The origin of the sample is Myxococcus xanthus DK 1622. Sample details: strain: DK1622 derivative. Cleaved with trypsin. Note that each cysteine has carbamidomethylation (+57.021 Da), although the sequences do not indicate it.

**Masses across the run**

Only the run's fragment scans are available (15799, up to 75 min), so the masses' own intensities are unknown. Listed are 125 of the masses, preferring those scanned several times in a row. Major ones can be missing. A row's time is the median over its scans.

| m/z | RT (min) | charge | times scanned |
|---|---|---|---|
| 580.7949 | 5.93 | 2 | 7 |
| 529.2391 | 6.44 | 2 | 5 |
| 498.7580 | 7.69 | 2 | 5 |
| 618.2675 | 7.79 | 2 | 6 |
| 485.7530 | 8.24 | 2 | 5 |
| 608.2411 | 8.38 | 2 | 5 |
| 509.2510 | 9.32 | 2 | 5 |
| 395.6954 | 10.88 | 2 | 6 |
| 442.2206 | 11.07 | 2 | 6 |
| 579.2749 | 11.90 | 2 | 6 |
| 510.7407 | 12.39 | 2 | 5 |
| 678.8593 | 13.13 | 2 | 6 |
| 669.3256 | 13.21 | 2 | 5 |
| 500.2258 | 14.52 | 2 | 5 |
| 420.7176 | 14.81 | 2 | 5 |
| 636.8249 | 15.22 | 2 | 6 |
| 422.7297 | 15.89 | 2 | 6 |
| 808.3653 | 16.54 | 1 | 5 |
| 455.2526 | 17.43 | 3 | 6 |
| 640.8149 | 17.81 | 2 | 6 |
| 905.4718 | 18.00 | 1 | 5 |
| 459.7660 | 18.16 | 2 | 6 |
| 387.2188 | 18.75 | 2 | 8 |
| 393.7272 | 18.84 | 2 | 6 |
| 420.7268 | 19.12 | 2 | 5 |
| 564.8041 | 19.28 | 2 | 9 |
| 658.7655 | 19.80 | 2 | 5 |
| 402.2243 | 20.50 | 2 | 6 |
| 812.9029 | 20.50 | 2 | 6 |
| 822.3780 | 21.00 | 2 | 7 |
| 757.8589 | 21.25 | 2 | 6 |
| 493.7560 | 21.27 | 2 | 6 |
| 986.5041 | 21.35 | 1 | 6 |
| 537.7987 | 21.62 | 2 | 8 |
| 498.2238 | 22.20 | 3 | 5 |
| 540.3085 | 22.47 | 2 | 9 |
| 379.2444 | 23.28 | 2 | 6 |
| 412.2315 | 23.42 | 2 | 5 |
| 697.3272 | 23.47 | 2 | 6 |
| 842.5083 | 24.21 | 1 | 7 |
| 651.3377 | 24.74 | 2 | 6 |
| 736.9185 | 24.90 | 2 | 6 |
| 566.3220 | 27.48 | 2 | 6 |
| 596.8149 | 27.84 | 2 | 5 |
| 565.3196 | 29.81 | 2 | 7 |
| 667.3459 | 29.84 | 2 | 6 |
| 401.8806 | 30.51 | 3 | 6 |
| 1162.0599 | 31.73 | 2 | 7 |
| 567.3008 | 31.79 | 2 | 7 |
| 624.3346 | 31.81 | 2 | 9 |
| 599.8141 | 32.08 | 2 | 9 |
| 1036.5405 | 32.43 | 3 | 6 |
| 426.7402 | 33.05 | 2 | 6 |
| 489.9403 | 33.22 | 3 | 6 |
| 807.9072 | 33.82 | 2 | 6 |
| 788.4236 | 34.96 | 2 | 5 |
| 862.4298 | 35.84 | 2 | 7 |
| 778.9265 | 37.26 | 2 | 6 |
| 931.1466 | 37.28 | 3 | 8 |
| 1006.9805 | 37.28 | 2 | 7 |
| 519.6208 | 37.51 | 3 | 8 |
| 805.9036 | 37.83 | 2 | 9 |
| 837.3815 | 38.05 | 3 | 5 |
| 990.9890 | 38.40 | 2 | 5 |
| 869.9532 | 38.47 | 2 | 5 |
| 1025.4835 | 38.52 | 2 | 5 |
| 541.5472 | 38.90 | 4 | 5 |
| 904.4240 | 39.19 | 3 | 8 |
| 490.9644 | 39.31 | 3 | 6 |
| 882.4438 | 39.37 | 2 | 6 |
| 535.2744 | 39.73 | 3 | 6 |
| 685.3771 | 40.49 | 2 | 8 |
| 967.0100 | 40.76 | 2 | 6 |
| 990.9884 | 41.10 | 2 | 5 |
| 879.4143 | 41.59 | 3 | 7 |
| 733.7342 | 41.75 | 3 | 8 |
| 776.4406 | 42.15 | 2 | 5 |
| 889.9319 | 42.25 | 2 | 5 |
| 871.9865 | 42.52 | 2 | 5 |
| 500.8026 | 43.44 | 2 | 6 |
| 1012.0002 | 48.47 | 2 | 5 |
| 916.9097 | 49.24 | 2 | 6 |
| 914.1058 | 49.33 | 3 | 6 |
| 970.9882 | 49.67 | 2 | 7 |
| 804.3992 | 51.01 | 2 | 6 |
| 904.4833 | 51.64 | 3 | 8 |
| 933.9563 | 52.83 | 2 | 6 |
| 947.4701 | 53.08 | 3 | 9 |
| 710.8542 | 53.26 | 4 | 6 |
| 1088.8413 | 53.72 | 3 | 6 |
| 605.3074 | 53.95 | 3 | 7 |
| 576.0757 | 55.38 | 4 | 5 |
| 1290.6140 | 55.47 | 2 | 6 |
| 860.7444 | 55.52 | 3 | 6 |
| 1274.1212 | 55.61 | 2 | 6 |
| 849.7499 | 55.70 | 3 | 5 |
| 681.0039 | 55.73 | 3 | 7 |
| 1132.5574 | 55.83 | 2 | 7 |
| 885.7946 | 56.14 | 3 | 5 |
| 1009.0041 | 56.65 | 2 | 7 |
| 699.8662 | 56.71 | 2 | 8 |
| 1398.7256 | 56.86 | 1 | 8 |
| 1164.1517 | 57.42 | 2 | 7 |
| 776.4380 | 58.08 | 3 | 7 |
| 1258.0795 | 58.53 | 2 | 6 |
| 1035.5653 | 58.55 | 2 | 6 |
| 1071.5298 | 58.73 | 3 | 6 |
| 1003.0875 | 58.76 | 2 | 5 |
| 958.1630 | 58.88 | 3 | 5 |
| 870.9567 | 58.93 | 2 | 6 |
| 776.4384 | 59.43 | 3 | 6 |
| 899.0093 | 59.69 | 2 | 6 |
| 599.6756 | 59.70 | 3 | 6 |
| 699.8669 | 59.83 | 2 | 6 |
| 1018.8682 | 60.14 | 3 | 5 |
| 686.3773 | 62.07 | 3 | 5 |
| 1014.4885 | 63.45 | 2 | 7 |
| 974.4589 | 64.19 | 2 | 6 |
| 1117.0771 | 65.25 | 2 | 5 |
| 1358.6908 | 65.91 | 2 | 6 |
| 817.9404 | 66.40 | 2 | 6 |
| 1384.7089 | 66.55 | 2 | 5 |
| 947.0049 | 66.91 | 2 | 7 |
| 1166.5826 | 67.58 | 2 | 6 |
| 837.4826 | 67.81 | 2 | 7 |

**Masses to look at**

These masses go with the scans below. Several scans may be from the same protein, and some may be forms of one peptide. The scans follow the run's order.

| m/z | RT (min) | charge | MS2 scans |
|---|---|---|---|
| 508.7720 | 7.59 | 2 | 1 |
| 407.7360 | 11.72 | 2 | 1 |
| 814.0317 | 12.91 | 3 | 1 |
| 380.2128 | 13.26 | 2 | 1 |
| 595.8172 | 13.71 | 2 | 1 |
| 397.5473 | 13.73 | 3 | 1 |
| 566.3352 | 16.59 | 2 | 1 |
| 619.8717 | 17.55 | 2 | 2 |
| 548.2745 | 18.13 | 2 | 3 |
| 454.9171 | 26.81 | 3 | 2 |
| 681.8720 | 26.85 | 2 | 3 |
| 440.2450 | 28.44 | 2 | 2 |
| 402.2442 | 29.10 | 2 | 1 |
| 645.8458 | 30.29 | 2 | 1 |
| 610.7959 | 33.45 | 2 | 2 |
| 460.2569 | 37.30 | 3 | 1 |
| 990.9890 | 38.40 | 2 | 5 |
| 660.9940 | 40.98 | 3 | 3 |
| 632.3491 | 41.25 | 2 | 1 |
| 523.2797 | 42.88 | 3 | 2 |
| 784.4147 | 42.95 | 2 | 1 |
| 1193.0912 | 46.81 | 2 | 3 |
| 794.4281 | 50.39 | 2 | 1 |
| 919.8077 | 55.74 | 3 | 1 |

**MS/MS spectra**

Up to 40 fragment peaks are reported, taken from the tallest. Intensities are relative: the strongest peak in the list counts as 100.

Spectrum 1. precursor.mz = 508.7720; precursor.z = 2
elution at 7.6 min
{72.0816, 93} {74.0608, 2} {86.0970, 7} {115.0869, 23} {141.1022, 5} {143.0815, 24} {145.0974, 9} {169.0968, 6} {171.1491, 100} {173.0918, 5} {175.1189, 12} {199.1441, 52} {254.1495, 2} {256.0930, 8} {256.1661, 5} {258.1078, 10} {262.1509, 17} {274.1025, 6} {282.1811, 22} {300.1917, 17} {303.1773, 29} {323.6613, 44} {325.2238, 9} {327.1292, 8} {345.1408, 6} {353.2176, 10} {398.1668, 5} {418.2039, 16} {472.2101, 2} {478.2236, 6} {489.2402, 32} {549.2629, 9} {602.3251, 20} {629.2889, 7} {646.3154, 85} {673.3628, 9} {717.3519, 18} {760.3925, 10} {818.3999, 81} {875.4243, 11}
Candidate peptides:
#1 VVTAPASESR [99%]
Matched peaks: 72.08: imm. V; 74.06: imm. T; 141.10: internal-AP-CO; 145.10: internal-TA-CO; 169.10: internal-AP; 171.15: a2; 173.09: internal-TA; 175.12: y1; 199.14: b2; 262.15: y2; 282.18: b3-H2O; 300.19: b3; 323.66: y6 2+; 353.22: b4-H2O; 478.22: y4; 549.26: y5; 629.29: y6-NH3; 646.32: y6; 717.35: y7; 818.40: y8
Further peaks fit a co-eluting peptide: AADSAIADGAR/2 at m/z 509.25, with 143.08: b2; 258.11: b3; 303.18: y3; 345.14: b4; 418.20: y4; 489.24: y5; 602.33: y6; 673.36: y7; 760.39: y8; 875.42: y9

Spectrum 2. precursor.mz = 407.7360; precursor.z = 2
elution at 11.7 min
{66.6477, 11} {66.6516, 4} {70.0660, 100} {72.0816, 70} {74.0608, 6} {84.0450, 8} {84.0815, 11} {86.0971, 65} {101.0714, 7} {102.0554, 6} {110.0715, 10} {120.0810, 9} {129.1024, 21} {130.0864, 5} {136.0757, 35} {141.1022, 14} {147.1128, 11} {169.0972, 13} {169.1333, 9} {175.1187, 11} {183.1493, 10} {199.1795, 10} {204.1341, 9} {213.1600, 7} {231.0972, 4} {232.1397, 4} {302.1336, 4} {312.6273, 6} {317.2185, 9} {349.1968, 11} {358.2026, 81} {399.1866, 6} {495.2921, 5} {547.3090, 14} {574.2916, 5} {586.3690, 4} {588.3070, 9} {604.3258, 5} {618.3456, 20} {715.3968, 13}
Candidate peptides:
#1 VPATELGK [99%]
Matched peaks: 70.07: imm. P; 72.08: imm. V; 74.06: imm. T; 84.05: imm. E-H2O; 84.08: imm. K-NH3; 86.10: imm. L/I; 102.06: imm. E; 129.10: y1-H2O; 130.09: y1-NH3; 141.10: internal-PA-CO; 147.11: y1; 169.10: internal-PA; 169.13: a2; 204.13: y2; 231.10: internal-TE; 302.13: internal-ATE; 317.22: y3; 349.20: y7-H2O 2+; 358.20: y7 2+; 399.19: internal-PATE; 547.31: y5; 618.35: y6; 715.40: y7

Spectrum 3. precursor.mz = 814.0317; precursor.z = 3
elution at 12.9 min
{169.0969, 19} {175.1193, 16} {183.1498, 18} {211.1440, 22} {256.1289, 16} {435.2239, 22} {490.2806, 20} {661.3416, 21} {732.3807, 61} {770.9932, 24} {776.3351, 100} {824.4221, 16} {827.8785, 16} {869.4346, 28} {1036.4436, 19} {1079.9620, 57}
Candidate peptides:
#1 IPASCEQNQGGEYHHAGNPAFR [90%]
Matched peaks: 169.10: internal-PA; 175.12: y1; 183.15: a2; 211.14: b2; 256.13: internal-PAS; 435.22: y8 2+; 490.28: y4; 661.34: y6; 732.38: y7; 776.34: y21 3+; 827.88: y15 2+; 869.43: y8; 1036.44: y18 2+; 1079.96: y19 2+

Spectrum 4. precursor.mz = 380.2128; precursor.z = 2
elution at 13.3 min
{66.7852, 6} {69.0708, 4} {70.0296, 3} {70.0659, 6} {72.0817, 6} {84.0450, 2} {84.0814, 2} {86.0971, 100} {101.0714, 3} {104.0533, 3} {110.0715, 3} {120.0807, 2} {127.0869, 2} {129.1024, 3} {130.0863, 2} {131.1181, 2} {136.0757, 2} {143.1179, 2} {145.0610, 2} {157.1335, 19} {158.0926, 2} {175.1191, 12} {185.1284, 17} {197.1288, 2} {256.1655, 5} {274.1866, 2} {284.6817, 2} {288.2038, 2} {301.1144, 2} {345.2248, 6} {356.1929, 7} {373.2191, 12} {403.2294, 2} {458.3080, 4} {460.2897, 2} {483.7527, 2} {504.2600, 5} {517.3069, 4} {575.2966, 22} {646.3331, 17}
Candidate peptides:
#1 IAAMPTR [99%]
Matched peaks: 70.07: imm. P; 86.10: imm. L/I; 104.05: imm. M; 157.13: a2; 158.09: y1-NH3; 175.12: y1; 185.13: b2; 256.17: b3; 356.19: y3-NH3; 373.22: y3; 504.26: y4; 575.30: y5; 646.33: y6

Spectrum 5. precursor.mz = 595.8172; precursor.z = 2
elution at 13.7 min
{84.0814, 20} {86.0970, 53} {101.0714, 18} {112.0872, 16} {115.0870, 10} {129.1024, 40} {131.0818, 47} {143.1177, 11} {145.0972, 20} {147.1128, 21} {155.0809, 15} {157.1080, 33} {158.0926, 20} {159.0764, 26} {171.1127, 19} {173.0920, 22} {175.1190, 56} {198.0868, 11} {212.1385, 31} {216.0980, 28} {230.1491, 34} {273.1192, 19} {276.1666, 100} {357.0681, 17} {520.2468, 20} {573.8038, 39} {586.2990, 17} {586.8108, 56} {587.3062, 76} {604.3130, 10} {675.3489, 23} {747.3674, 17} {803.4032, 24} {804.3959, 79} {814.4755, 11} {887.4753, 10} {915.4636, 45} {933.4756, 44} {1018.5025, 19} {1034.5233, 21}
Candidate peptides:
#1 RTPAGFVGETR [90%]
Matched peaks: 112.09: imm. R-NH3; 157.11: y1-H2O; 158.09: y1-NH3; 175.12: y1; 276.17: y2; 586.81: prec-H2O 2+; 587.31: prec-NH3 2+; 747.37: y7-H2O; 887.48: a9; 915.46: b9; 933.48: y9; 1034.52: y10

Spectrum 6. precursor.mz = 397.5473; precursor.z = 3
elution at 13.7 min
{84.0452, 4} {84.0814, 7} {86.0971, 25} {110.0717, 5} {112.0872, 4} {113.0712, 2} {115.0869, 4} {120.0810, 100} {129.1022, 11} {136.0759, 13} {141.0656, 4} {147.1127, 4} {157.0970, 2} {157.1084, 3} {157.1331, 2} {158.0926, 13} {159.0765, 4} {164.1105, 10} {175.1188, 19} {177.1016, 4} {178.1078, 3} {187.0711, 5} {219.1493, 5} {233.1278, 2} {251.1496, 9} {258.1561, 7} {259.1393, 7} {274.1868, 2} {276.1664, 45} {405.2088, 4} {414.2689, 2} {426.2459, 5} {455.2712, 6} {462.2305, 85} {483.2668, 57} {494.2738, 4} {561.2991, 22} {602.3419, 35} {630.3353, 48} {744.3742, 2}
Candidate peptides:
#1 RTPAGFVGETR [99%]
Matched peaks: 84.05: imm. E-H2O; 112.09: imm. R-NH3; 120.08: imm. F; 129.10: internal-VG-CO; 157.10: internal-VG; 157.11: y1-H2O; 158.09: y1-NH3; 159.08: internal-GE-CO; 175.12: y1; 178.11: b3 2+; 187.07: internal-GE; 258.16: b2; 259.14: y2-NH3; 276.17: y2; 405.21: y3; 426.25: b4; 455.27: a5; 462.23: y4; 483.27: b5; 561.30: y5; 602.34: a6; 630.34: b6

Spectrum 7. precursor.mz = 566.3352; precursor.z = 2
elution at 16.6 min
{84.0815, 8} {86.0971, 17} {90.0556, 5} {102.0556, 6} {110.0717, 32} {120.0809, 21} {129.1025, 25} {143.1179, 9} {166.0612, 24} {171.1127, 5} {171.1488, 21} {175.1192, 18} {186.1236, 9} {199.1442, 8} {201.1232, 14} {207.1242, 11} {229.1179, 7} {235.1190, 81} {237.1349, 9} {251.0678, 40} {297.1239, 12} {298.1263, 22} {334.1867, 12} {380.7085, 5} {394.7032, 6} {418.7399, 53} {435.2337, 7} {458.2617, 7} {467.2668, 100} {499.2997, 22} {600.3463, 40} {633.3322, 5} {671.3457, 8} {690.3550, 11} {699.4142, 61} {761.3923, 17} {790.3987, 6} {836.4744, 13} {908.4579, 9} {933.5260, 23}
Candidate peptides:
#1 VVPHVTPGAVR [99%]
Matched peaks: 110.07: imm. H; 143.12: internal-AV-CO; 171.11: internal-AV; 171.15: a2; 175.12: y1; 199.14: b2; 201.12: internal-VT; 207.12: internal-PH-CO; 235.12: internal-PH; 237.13: internal-HV; 334.19: internal-VPH; 418.74: y8 2+; 435.23: internal-PHVT; 458.26: y9-H2O 2+; 467.27: y9 2+; 499.30: y5; 600.35: y6; 699.41: y7; 836.47: y8; 933.53: y9

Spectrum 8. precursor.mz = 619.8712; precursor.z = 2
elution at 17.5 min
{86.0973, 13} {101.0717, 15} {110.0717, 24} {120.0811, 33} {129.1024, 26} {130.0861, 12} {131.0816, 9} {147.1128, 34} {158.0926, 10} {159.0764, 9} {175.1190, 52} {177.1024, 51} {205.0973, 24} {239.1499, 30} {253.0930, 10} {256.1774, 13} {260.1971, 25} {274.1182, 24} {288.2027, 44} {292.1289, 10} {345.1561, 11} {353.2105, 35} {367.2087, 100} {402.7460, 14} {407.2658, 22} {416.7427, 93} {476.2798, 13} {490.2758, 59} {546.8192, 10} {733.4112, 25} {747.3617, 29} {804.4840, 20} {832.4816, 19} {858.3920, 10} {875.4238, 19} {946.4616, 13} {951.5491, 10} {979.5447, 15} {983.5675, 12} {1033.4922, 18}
Candidate peptides:
#1 VRPVSGHVFLK [99%]
Matched peaks: 86.10: imm. L/I; 110.07: imm. H; 120.08: imm. F; 129.10: y1-H2O; 130.09: y1-NH3; 147.11: y1; 239.15: b2-NH3; 256.18: b2; 260.20: y2; 367.21: b7 2+; 407.27: y3; 416.74: b8 2+; 490.28: b9 2+; 546.82: b10 2+; 733.41: b7; 804.48: a8; 832.48: b8; 951.55: a9; 979.54: b9; 983.57: y9
Further peaks fit a co-eluting peptide: GFSAQQESDLR/2 at m/z 619.30, with 175.12: y1; 205.10: b2; 288.20: y2; 292.13: b3; 747.36: y6; 875.42: y7; 946.46: y8; 1033.49: y9

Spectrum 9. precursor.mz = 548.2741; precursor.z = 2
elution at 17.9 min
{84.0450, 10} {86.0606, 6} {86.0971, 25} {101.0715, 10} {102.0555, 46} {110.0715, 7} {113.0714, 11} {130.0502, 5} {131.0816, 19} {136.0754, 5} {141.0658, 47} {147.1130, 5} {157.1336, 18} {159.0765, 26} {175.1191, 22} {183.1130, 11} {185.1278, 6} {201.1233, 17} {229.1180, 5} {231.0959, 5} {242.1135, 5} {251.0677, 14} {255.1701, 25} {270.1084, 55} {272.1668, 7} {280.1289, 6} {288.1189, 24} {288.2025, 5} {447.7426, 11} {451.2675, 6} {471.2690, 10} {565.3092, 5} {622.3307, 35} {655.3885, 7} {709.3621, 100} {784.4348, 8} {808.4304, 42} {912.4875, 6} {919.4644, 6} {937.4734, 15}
Candidate peptides:
#1 GTEVSGNYLR [99%]
Matched peaks: 84.05: imm. E-H2O; 86.10: imm. L/I; 102.06: imm. E; 131.08: a2; 136.08: imm. Y; 141.07: b2-H2O; 159.08: b2; 175.12: y1; 201.12: internal-EV-CO; 229.12: internal-EV; 231.10: internal-TE; 270.11: b3-H2O; 288.12: b3; 288.20: y2; 451.27: y3; 565.31: y4; 622.33: y5; 709.36: y6; 808.43: y7; 919.46: y8-H2O; 937.47: y8

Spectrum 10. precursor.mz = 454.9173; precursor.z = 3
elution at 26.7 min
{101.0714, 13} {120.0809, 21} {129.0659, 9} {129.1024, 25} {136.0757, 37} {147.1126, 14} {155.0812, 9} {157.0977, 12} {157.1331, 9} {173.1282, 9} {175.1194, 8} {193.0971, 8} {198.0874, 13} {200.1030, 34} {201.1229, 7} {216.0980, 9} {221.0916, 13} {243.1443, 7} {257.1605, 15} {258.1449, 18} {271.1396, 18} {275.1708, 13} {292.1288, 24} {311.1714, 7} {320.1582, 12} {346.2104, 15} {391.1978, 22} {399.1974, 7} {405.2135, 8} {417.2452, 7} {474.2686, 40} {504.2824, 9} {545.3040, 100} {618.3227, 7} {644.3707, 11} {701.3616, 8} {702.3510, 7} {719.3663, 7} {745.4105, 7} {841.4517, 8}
Candidate peptides:
#1 VGYAINTVAGAAQK [99%]
Matched peaks: 101.07: imm. Q; 129.07: internal-AG; 129.10: a2; 136.08: imm. Y; 147.11: y1; 157.10: b2; 173.13: internal-TV-CO; 193.10: internal-GY-CO; 198.09: internal-NT-H2O; 200.10: internal-AQ; 201.12: internal-TV; 216.10: internal-NT; 221.09: internal-GY; 257.16: y2-H2O; 258.14: y2-NH3; 271.14: internal-AAQ; 275.17: y2; 292.13: internal-GYA; 320.16: b3; 346.21: y3; 391.20: b4; 405.21: internal-GYAI; 417.25: y4; 474.27: y5; 504.28: b5; 545.30: y6; 618.32: b6; 644.37: y7; 701.36: b7-H2O; 702.35: b7-NH3; 719.37: b7; 745.41: y8; 841.45: y9-H2O

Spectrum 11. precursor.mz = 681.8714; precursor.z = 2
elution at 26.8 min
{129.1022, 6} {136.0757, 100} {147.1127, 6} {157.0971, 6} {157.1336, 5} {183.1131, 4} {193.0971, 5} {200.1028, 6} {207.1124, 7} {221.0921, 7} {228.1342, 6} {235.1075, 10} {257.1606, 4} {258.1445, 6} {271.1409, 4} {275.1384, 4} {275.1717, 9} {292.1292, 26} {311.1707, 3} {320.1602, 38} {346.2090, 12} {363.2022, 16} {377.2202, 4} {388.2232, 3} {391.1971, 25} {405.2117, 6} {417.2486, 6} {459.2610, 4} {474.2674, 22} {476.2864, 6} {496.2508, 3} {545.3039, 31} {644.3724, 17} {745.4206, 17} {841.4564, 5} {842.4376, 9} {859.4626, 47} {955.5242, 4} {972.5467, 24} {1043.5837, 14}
Same neutral mass as scan 10, at another charge and at about the same time. Recurring here: that scan's y1, y2, y3, y4, y5, y6, y7 and y8.
Candidate peptides:
#1 VGYAINTVAGAAQK [99%]
Matched peaks: 129.10: a2; 136.08: imm. Y; 147.11: y1; 157.10: b2; 193.10: internal-GY-CO; 200.10: internal-AQ; 207.11: internal-YA-CO; 221.09: internal-GY; 228.13: internal-IN; 235.11: internal-YA; 257.16: y2-H2O; 258.14: y2-NH3; 271.14: internal-AAQ; 275.17: y2; 292.13: internal-GYA; 320.16: b3; 346.21: y3; 363.20: a4; 391.20: b4; 405.21: internal-GYAI; 417.25: y4; 474.27: y5; 545.30: y6; 644.37: y7; 745.42: y8; 841.46: y9-H2O; 842.44: y9-NH3; 859.46: y9; 955.52: y10-NH3; 972.55: y10; 1043.58: y11

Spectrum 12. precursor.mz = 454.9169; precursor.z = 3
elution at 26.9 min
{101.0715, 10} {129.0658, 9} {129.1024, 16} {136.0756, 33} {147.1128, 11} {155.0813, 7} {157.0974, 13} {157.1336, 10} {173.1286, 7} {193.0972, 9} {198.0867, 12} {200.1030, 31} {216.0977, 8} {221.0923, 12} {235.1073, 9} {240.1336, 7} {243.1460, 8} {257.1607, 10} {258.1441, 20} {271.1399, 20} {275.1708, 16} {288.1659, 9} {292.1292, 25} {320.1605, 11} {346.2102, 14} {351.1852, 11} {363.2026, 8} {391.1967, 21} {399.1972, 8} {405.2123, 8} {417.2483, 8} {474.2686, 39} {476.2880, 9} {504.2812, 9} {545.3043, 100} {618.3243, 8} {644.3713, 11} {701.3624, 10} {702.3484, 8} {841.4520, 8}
The same neutral mass as scan 11, in a different charge state and at about the same time. Shared peaks include scan 11's b4, y1, y2, y3, y4, y5, y6 and y7.
Candidate peptides:
#1 VGYAINTVAGAAQK [99%]
Matched peaks: 101.07: imm. Q; 129.07: internal-AG; 129.10: a2; 136.08: imm. Y; 147.11: y1; 157.10: b2; 193.10: internal-GY-CO; 198.09: internal-NT-H2O; 200.10: internal-AQ; 216.10: internal-NT; 221.09: internal-GY; 235.11: internal-YA; 257.16: y2-H2O; 258.14: y2-NH3; 271.14: internal-AAQ; 275.17: y2; 292.13: internal-GYA; 320.16: b3; 346.21: y3; 363.20: a4; 391.20: b4; 405.21: internal-GYAI; 417.25: y4; 474.27: y5; 476.29: a5; 504.28: b5; 545.30: y6; 618.32: b6; 644.37: y7; 701.36: b7-H2O; 702.35: b7-NH3; 841.45: y9-H2O

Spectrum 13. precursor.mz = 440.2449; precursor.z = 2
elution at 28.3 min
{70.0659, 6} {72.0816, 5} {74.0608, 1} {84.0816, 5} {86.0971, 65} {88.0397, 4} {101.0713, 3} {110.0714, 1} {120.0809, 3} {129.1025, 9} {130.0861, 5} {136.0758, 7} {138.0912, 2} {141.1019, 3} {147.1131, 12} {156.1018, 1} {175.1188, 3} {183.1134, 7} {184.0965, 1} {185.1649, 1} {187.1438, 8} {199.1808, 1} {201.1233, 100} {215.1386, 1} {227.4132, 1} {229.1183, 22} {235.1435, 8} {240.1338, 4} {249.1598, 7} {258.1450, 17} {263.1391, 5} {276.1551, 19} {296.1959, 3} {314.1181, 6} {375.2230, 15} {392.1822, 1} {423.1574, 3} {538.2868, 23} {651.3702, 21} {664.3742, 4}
Candidate peptides:
#1 DLIYVEK [99%]
Matched peaks: 72.08: imm. V; 84.08: imm. K-NH3; 86.10: imm. L/I; 88.04: a1; 129.10: y1-H2O; 130.09: y1-NH3; 136.08: imm. Y; 147.11: y1; 201.12: a2; 229.12: b2; 235.14: internal-YV-CO; 258.15: y2-H2O; 263.14: internal-YV; 276.16: y2; 375.22: y3; 392.18: internal-YVE; 538.29: y4; 651.37: y5

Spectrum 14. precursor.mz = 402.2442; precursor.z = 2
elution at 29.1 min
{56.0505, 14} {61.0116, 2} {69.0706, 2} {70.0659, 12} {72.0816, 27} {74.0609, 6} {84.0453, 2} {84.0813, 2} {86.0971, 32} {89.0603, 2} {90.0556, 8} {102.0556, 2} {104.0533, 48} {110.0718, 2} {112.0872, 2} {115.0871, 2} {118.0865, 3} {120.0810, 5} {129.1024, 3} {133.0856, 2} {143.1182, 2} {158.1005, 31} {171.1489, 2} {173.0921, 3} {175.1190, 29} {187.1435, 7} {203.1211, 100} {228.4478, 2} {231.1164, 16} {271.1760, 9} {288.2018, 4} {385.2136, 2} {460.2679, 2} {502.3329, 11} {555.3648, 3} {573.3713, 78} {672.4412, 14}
Candidate peptides:
#1 MVATILR [99%]
Matched peaks: 72.08: imm. V; 74.06: imm. T; 86.10: imm. L/I; 104.05: imm. M; 112.09: imm. R-NH3; 173.09: internal-AT; 175.12: y1; 203.12: a2; 231.12: b2; 271.18: y2-NH3; 288.20: y2; 502.33: y4; 555.36: y5-H2O; 573.37: y5; 672.44: y6

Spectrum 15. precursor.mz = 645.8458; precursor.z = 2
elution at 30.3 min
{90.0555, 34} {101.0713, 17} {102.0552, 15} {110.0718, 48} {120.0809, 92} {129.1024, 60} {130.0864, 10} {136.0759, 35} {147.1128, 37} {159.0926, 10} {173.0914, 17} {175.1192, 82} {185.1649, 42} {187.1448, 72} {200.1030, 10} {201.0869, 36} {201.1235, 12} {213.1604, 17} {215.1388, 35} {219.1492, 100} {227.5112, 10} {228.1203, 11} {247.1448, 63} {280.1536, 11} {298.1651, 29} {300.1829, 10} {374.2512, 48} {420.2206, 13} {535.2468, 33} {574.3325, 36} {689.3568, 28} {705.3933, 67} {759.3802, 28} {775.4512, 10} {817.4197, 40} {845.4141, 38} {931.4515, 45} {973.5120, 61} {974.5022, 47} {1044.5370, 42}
Candidate peptides:
#1 FVLNQDTGGAIR [99%]
Matched peaks: 101.07: imm. Q; 120.08: imm. F; 175.12: y1; 219.15: a2; 247.14: b2; 574.33: y6; 689.36: y7; 817.42: y8; 931.45: y9; 1044.54: y10

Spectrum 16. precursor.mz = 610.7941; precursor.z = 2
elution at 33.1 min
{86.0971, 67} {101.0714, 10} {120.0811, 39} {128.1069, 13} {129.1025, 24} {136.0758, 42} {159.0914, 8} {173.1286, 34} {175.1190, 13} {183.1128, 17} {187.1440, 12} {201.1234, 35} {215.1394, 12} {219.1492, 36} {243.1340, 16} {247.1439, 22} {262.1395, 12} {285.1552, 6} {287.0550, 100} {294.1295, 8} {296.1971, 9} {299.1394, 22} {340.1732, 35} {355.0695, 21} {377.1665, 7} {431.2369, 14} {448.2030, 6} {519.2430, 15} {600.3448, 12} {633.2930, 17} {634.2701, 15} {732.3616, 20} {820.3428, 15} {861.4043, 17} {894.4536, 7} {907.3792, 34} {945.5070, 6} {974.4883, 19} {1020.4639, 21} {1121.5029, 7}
Candidate peptides:
#1 VTLSWDAADDK [99%]
Matched peaks: 86.10: imm. L/I; 129.10: y1-H2O; 159.09: imm. W; 173.13: a2; 183.11: b2-H2O; 201.12: b2; 262.14: y2; 296.20: b3-H2O; 377.17: y3; 448.20: y4; 519.24: y5; 634.27: y6; 820.34: y7; 907.38: y8; 1020.46: y9; 1121.50: y10

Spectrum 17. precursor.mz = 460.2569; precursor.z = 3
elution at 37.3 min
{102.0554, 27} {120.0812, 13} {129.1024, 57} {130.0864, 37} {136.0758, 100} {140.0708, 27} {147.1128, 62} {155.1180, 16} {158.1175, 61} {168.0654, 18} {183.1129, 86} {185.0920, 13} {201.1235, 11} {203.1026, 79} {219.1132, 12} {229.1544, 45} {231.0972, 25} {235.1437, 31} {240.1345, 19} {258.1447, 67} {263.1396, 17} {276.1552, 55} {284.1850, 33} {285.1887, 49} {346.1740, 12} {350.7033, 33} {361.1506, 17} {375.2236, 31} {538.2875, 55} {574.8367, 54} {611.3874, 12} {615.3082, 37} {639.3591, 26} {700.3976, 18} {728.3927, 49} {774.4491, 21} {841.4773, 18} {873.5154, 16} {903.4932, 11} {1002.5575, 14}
Relative to scan 13, this peptide measures about 499.27 Da heavier. Shared peaks include that scan's y1, y2, y3 and y4. Shifted by that mass: that scan's b2 to 728.39 (b6 here).
Candidate peptides:
#1 TELRDLIYVEK [99%]
Matched peaks: 102.06: imm. E; 129.10: y1-H2O; 130.09: y1-NH3; 136.08: imm. Y; 147.11: y1; 203.10: a2; 231.10: b2; 235.14: internal-YV-CO; 258.14: y2-H2O; 263.14: internal-YV; 276.16: y2; 375.22: y3; 538.29: y4; 574.84: y9 2+; 615.31: b5; 639.36: y10 2+; 700.40: a6; 728.39: b6; 841.48: b7

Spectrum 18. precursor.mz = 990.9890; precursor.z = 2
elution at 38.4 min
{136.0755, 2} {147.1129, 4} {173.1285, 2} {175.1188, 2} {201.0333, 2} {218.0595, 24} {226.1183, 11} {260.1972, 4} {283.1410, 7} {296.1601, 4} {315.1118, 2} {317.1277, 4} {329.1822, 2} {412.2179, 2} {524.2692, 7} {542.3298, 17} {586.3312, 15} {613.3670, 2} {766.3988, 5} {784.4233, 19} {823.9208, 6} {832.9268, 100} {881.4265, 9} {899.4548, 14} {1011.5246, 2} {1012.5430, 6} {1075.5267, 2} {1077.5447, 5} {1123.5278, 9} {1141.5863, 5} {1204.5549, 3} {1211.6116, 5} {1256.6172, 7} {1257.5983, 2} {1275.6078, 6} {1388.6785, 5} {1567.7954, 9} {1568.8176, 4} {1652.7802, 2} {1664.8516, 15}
Candidate peptides:
#1 GCVPPTLDELDGNAPGQIK [99%]
Matched peaks: 147.11: y1; 218.06: b2; 226.12: internal-APG; 260.20: y2; 283.14: internal-NAP; 296.16: internal-PPT; 317.13: b3; 524.27: internal-PPTLD; 542.33: y5; 613.37: y6; 823.92: y16-H2O 2+; 832.93: y16 2+; 899.45: y9; 1012.54: y10; 1141.59: y11; 1256.62: y12; 1567.80: y15; 1664.85: y16
Further peaks fit a co-eluting peptide: TVQTYLAEDGM(+15.99)GLPTNVR/2 at m/z 990.99, with 175.12: y1; 329.18: b3; 586.33: y5; 1075.53: y10; 1204.55: y11; 1275.61: y12; 1388.68: y13

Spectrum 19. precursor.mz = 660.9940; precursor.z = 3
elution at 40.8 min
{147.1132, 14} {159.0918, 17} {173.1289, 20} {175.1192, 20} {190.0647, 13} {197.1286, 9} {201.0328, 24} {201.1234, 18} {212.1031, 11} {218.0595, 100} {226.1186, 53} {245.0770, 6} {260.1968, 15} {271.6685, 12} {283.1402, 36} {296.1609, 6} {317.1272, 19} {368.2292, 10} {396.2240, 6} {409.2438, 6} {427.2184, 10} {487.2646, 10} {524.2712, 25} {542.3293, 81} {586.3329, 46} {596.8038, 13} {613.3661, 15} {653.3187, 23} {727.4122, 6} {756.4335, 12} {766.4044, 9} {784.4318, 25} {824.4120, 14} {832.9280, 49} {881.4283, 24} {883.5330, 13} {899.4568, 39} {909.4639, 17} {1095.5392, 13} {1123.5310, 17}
The same neutral mass as scan 18, at another charge, but 2 min later. Shared peaks include scan 18's b2, b3, y1, y2, y5, y6, y9 and y16 2+.
Candidate peptides:
#1 GCVPPTLDELDGNAPGQIK [99%]
Matched peaks: 147.11: y1; 190.06: a2; 197.13: internal-VP; 218.06: b2; 226.12: internal-APG; 245.08: internal-DE; 260.20: y2; 271.67: y5 2+; 283.14: internal-NAP; 296.16: internal-PPT; 317.13: b3; 396.22: internal-PGQI; 409.24: internal-PPTL; 427.22: internal-PTLD; 524.27: internal-PPTLD; 542.33: y5; 613.37: y6; 653.32: internal-PPTLDE; 727.41: y7; 784.43: y8; 824.41: y16-NH3 2+; 832.93: y16 2+; 899.46: y9

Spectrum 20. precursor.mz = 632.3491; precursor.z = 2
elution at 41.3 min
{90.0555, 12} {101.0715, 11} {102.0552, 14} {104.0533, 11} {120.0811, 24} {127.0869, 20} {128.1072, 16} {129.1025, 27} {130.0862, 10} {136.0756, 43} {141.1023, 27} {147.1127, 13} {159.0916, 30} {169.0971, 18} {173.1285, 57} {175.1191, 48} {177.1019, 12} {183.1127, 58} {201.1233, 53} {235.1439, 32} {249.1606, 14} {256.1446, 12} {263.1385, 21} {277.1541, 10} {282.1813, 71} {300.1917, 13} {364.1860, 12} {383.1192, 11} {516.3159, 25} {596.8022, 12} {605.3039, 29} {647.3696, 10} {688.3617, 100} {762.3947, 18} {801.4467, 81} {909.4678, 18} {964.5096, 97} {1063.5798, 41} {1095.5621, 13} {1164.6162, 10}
Candidate peptides:
#1 VTVYLGDEVIR [99%]
Matched peaks: 102.06: imm. E; 136.08: imm. Y; 173.13: a2; 175.12: y1; 183.11: b2-H2O; 201.12: b2; 235.14: internal-VY-CO; 249.16: internal-YL-CO; 263.14: internal-VY; 277.15: internal-YL; 282.18: b3-H2O; 300.19: b3; 364.19: internal-TVY; 516.32: y4; 688.36: y6; 801.45: y7; 964.51: y8; 1063.58: y9; 1164.62: y10

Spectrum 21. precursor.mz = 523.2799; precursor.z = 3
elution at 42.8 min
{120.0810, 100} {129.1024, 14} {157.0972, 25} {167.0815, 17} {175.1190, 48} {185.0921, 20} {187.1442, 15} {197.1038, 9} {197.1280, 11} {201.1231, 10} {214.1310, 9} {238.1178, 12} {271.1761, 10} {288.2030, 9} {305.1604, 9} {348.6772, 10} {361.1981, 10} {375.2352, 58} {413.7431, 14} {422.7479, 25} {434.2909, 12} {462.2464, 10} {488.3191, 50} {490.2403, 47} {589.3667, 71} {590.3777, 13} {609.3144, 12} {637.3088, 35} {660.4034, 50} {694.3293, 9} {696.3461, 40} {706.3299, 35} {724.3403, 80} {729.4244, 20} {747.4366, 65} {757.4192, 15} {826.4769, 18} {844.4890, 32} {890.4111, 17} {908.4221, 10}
Candidate peptides:
#1 GRFEFSPSATLSLR [99%]
Matched peaks: 120.08: imm. F; 157.10: internal-SP-CO; 167.08: internal-SP-H2O; 175.12: y1; 185.09: internal-SP; 197.10: b2-NH3; 201.12: internal-LS; 214.13: b2; 271.18: y2-NH3; 288.20: y2; 361.20: b3; 375.24: y3; 413.74: y8-H2O 2+; 422.75: y8 2+; 462.25: a4; 488.32: y4; 490.24: b4; 589.37: y5; 609.31: a5; 637.31: b5; 660.40: y6; 696.35: a6; 706.33: b6-H2O; 724.34: b6; 729.42: y7-H2O; 747.44: y7; 826.48: y8-H2O; 844.49: y8; 890.41: b8-H2O; 908.42: b8

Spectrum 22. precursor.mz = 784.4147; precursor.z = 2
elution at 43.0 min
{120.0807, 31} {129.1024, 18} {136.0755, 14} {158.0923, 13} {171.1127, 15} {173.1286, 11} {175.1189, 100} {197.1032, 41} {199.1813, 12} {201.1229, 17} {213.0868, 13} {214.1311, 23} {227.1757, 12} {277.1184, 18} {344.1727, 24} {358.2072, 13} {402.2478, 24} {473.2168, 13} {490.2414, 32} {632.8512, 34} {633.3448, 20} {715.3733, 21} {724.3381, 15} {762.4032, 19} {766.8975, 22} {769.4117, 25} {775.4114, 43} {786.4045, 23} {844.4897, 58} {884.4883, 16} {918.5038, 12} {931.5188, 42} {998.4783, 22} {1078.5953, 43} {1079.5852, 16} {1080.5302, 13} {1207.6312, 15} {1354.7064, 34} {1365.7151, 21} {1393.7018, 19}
The same neutral mass as scan 21, in a different charge state and at about the same time. The peaks in common include that scan's b2, b4, b6, y1 and y8.
Candidate peptides:
#1 GRFEFSPSATLSLR [99%]
Matched peaks: 120.08: imm. F; 158.09: y1-NH3; 173.13: internal-LS-CO; 175.12: y1; 197.10: b2-NH3; 201.12: internal-LS; 214.13: b2; 277.12: internal-FE; 344.17: b3-NH3; 358.21: y3-NH3; 473.22: b4-NH3; 490.24: b4; 724.34: b6; 775.41: prec-H2O 2+; 844.49: y8; 931.52: y9; 1078.60: y10; 1080.53: b10; 1207.63: y11; 1354.71: y12; 1365.72: a13; 1393.70: b13

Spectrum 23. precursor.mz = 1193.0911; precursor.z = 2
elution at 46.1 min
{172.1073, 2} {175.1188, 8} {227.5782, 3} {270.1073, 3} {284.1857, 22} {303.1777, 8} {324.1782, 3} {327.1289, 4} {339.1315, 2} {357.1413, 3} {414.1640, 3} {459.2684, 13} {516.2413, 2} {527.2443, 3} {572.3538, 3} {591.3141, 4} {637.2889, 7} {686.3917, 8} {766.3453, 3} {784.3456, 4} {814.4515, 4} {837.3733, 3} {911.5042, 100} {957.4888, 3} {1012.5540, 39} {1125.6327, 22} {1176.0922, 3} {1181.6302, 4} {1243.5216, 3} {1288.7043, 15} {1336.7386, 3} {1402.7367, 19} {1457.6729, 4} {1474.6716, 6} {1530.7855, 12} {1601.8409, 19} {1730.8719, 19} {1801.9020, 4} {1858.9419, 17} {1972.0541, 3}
Candidate peptides:
#1 GPGDSLGAEAQNYLTPGANLGVGAR [99%]
Matched peaks: 175.12: y1; 270.11: internal-PGD; 303.18: y3; 327.13: b4; 357.14: internal-PGDS; 414.16: b5; 459.27: y5; 527.24: b6; 572.35: y6; 637.29: b8-H2O; 686.39: y7; 766.35: b9-H2O; 784.35: b9; 814.45: y9; 837.37: b10-H2O; 911.50: y10; 1012.55: y11; 1125.63: y12; 1243.52: b13-NH3; 1288.70: y13; 1402.74: y14; 1457.67: b15-NH3; 1474.67: b15; 1530.79: y15; 1601.84: y16; 1730.87: y17; 1801.90: y18; 1858.94: y19

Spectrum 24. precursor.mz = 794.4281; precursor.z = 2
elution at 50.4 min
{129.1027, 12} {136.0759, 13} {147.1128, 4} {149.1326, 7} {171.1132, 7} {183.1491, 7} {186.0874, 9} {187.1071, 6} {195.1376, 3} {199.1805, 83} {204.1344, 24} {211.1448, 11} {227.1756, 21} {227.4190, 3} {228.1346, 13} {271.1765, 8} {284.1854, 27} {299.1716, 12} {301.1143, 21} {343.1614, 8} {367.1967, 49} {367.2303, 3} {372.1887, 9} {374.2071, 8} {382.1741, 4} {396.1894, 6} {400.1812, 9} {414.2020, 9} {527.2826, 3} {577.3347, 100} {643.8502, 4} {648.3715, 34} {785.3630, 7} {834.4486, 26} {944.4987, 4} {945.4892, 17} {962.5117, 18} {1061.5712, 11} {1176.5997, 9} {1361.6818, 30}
Candidate peptides:
#1 LLGGADVQWAPIYGK [99%]
Matched peaks: 129.10: y1-H2O; 136.08: imm. Y; 147.11: y1; 171.11: internal-LG; 183.15: internal-PI-CO; 186.09: internal-GGA; 187.11: y2-NH3; 199.18: a2; 204.13: y2; 211.14: internal-PI; 227.18: b2; 228.13: internal-VQ; 299.17: internal-LGGA; 301.11: internal-GGAD; 343.16: internal-DVQ; 367.20: y3; 374.21: internal-PIY; 527.28: b6; 577.33: y5; 648.37: y6; 834.45: y7; 945.49: y8-NH3; 962.51: y8; 1061.57: y9; 1176.60: y10; 1361.68: y13

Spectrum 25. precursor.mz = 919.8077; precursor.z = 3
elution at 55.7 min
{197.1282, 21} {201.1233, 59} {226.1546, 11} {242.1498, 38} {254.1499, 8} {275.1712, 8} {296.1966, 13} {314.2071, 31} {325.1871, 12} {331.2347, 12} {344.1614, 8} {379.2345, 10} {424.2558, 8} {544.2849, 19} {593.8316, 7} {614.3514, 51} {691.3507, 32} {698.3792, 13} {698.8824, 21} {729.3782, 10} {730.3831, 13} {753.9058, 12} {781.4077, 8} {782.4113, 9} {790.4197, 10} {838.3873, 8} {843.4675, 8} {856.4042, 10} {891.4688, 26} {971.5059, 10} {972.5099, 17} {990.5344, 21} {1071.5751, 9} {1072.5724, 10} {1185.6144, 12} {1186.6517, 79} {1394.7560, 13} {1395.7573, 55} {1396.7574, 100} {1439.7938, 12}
Candidate peptides:
#1 GPEASIEATPYTTPGVPVVTVFPSGQR [90%]
Matched peaks: 254.15: internal-PGV; 296.20: internal-VPV; 544.28: y5; 593.83: y11 2+; 691.35: y6; 790.42: y7; 838.39: b9-H2O; 856.40: b9; 891.47: y8; 990.53: y9; 1072.57: y10-NH3; 1186.65: y11; 1439.79: y14

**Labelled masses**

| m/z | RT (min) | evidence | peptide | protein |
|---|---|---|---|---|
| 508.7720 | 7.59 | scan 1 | VVTAPASESR | Fibronectin type III domain protein (Q1D315) |
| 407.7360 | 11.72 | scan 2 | VPATELGK | Fibronectin type III domain protein (Q1D315) |
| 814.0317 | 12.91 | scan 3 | IPASCEQNQGGEYHHAGNPAFR | Lipoprotein (Q1D0E7) |
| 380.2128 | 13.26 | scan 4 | IAAMPTR | Fibronectin type III domain protein (Q1D315) |
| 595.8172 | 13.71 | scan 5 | RTPAGFVGETR | Lipoprotein (Q1D0E7) |
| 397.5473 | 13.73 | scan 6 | RTPAGFVGETR | Lipoprotein (Q1D0E7) |
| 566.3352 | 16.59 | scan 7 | VVPHVTPGAVR | Fibronectin type III domain protein (Q1D315) |
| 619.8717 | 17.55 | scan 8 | VRPVSGHVFLK | Outer membrane beta-barrel domain-containing protein (Q1D9B4) |
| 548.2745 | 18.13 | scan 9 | GTEVSGNYLR | Outer membrane beta-barrel domain-containing protein (Q1D9B4) |
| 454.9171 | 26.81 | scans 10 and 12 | VGYAINTVAGAAQK | Outer membrane beta-barrel domain-containing protein (Q1D9B4) |
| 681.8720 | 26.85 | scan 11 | VGYAINTVAGAAQK | Outer membrane beta-barrel domain-containing protein (Q1D9B4) |
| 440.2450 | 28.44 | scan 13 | DLIYVEK | Outer membrane beta-barrel domain-containing protein (Q1D9B4) |
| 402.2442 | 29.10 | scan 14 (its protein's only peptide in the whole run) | MVATILR | acetyl-CoA C-acyltransferase (Q1D234) (rests on one peptide) |
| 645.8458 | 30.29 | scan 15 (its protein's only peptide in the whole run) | FVLNQDTGGAIR | peptidoglycan lytic exotransglycosylase (Q1CW02) (rests on one peptide) |
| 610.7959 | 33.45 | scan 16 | VTLSWDAADDK | Fibronectin type III domain protein (Q1D315) |
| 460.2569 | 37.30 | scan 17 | TELRDLIYVEK | Outer membrane beta-barrel domain-containing protein (Q1D9B4) |
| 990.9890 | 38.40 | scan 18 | GCVPPTLDELDGNAPGQIK | Outer membrane beta-barrel domain-containing protein (Q1D9B4) |
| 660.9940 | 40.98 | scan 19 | GCVPPTLDELDGNAPGQIK | Outer membrane beta-barrel domain-containing protein (Q1D9B4) |
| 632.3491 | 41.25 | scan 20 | VTVYLGDEVIR | Fibronectin type III domain protein (Q1D315) |
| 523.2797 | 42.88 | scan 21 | GRFEFSPSATLSLR | Outer membrane beta-barrel domain-containing protein (Q1D9B4) |
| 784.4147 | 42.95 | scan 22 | GRFEFSPSATLSLR | Outer membrane beta-barrel domain-containing protein (Q1D9B4) |
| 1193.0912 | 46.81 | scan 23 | GPGDSLGAEAQNYLTPGANLGVGAR | Outer membrane beta-barrel domain-containing protein (Q1D9B4) |
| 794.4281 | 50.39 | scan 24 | LLGGADVQWAPIYGK | Outer membrane beta-barrel domain-containing protein (Q1D9B4) |
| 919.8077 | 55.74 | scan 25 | GPEASIEATPYTTPGVPVVTVFPSGQR | Fibronectin type III domain protein (Q1D315) |

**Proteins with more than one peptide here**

- Scans 1, 2, 4, 7, 16, 20 and 25: 7 peptides of Fibronectin type III domain protein (MXAN_4796, Q1D315). These scans cover residues 68-77, 111-121, 132-142, 165-172, 196-222, 242-252 and 291-297 of its 391 residues.
- Scans 3, 5 and 6: 2 peptides of Lipoprotein (MXAN_5739, Q1D0E7). These scans cover residues 47-68 and 105-115 of its 187 residues.
- Scans 8, 9, 10, 11, 12, 13, 17, 18, 19, 21, 22, 23 and 24: 9 peptides of Outer membrane beta-barrel domain-containing protein (MXAN_2540, Q1D9B4). These scans cover residues 47-57, 59-72, 99-112, 125-158, 184-208 and 219-239 of its 256 residues.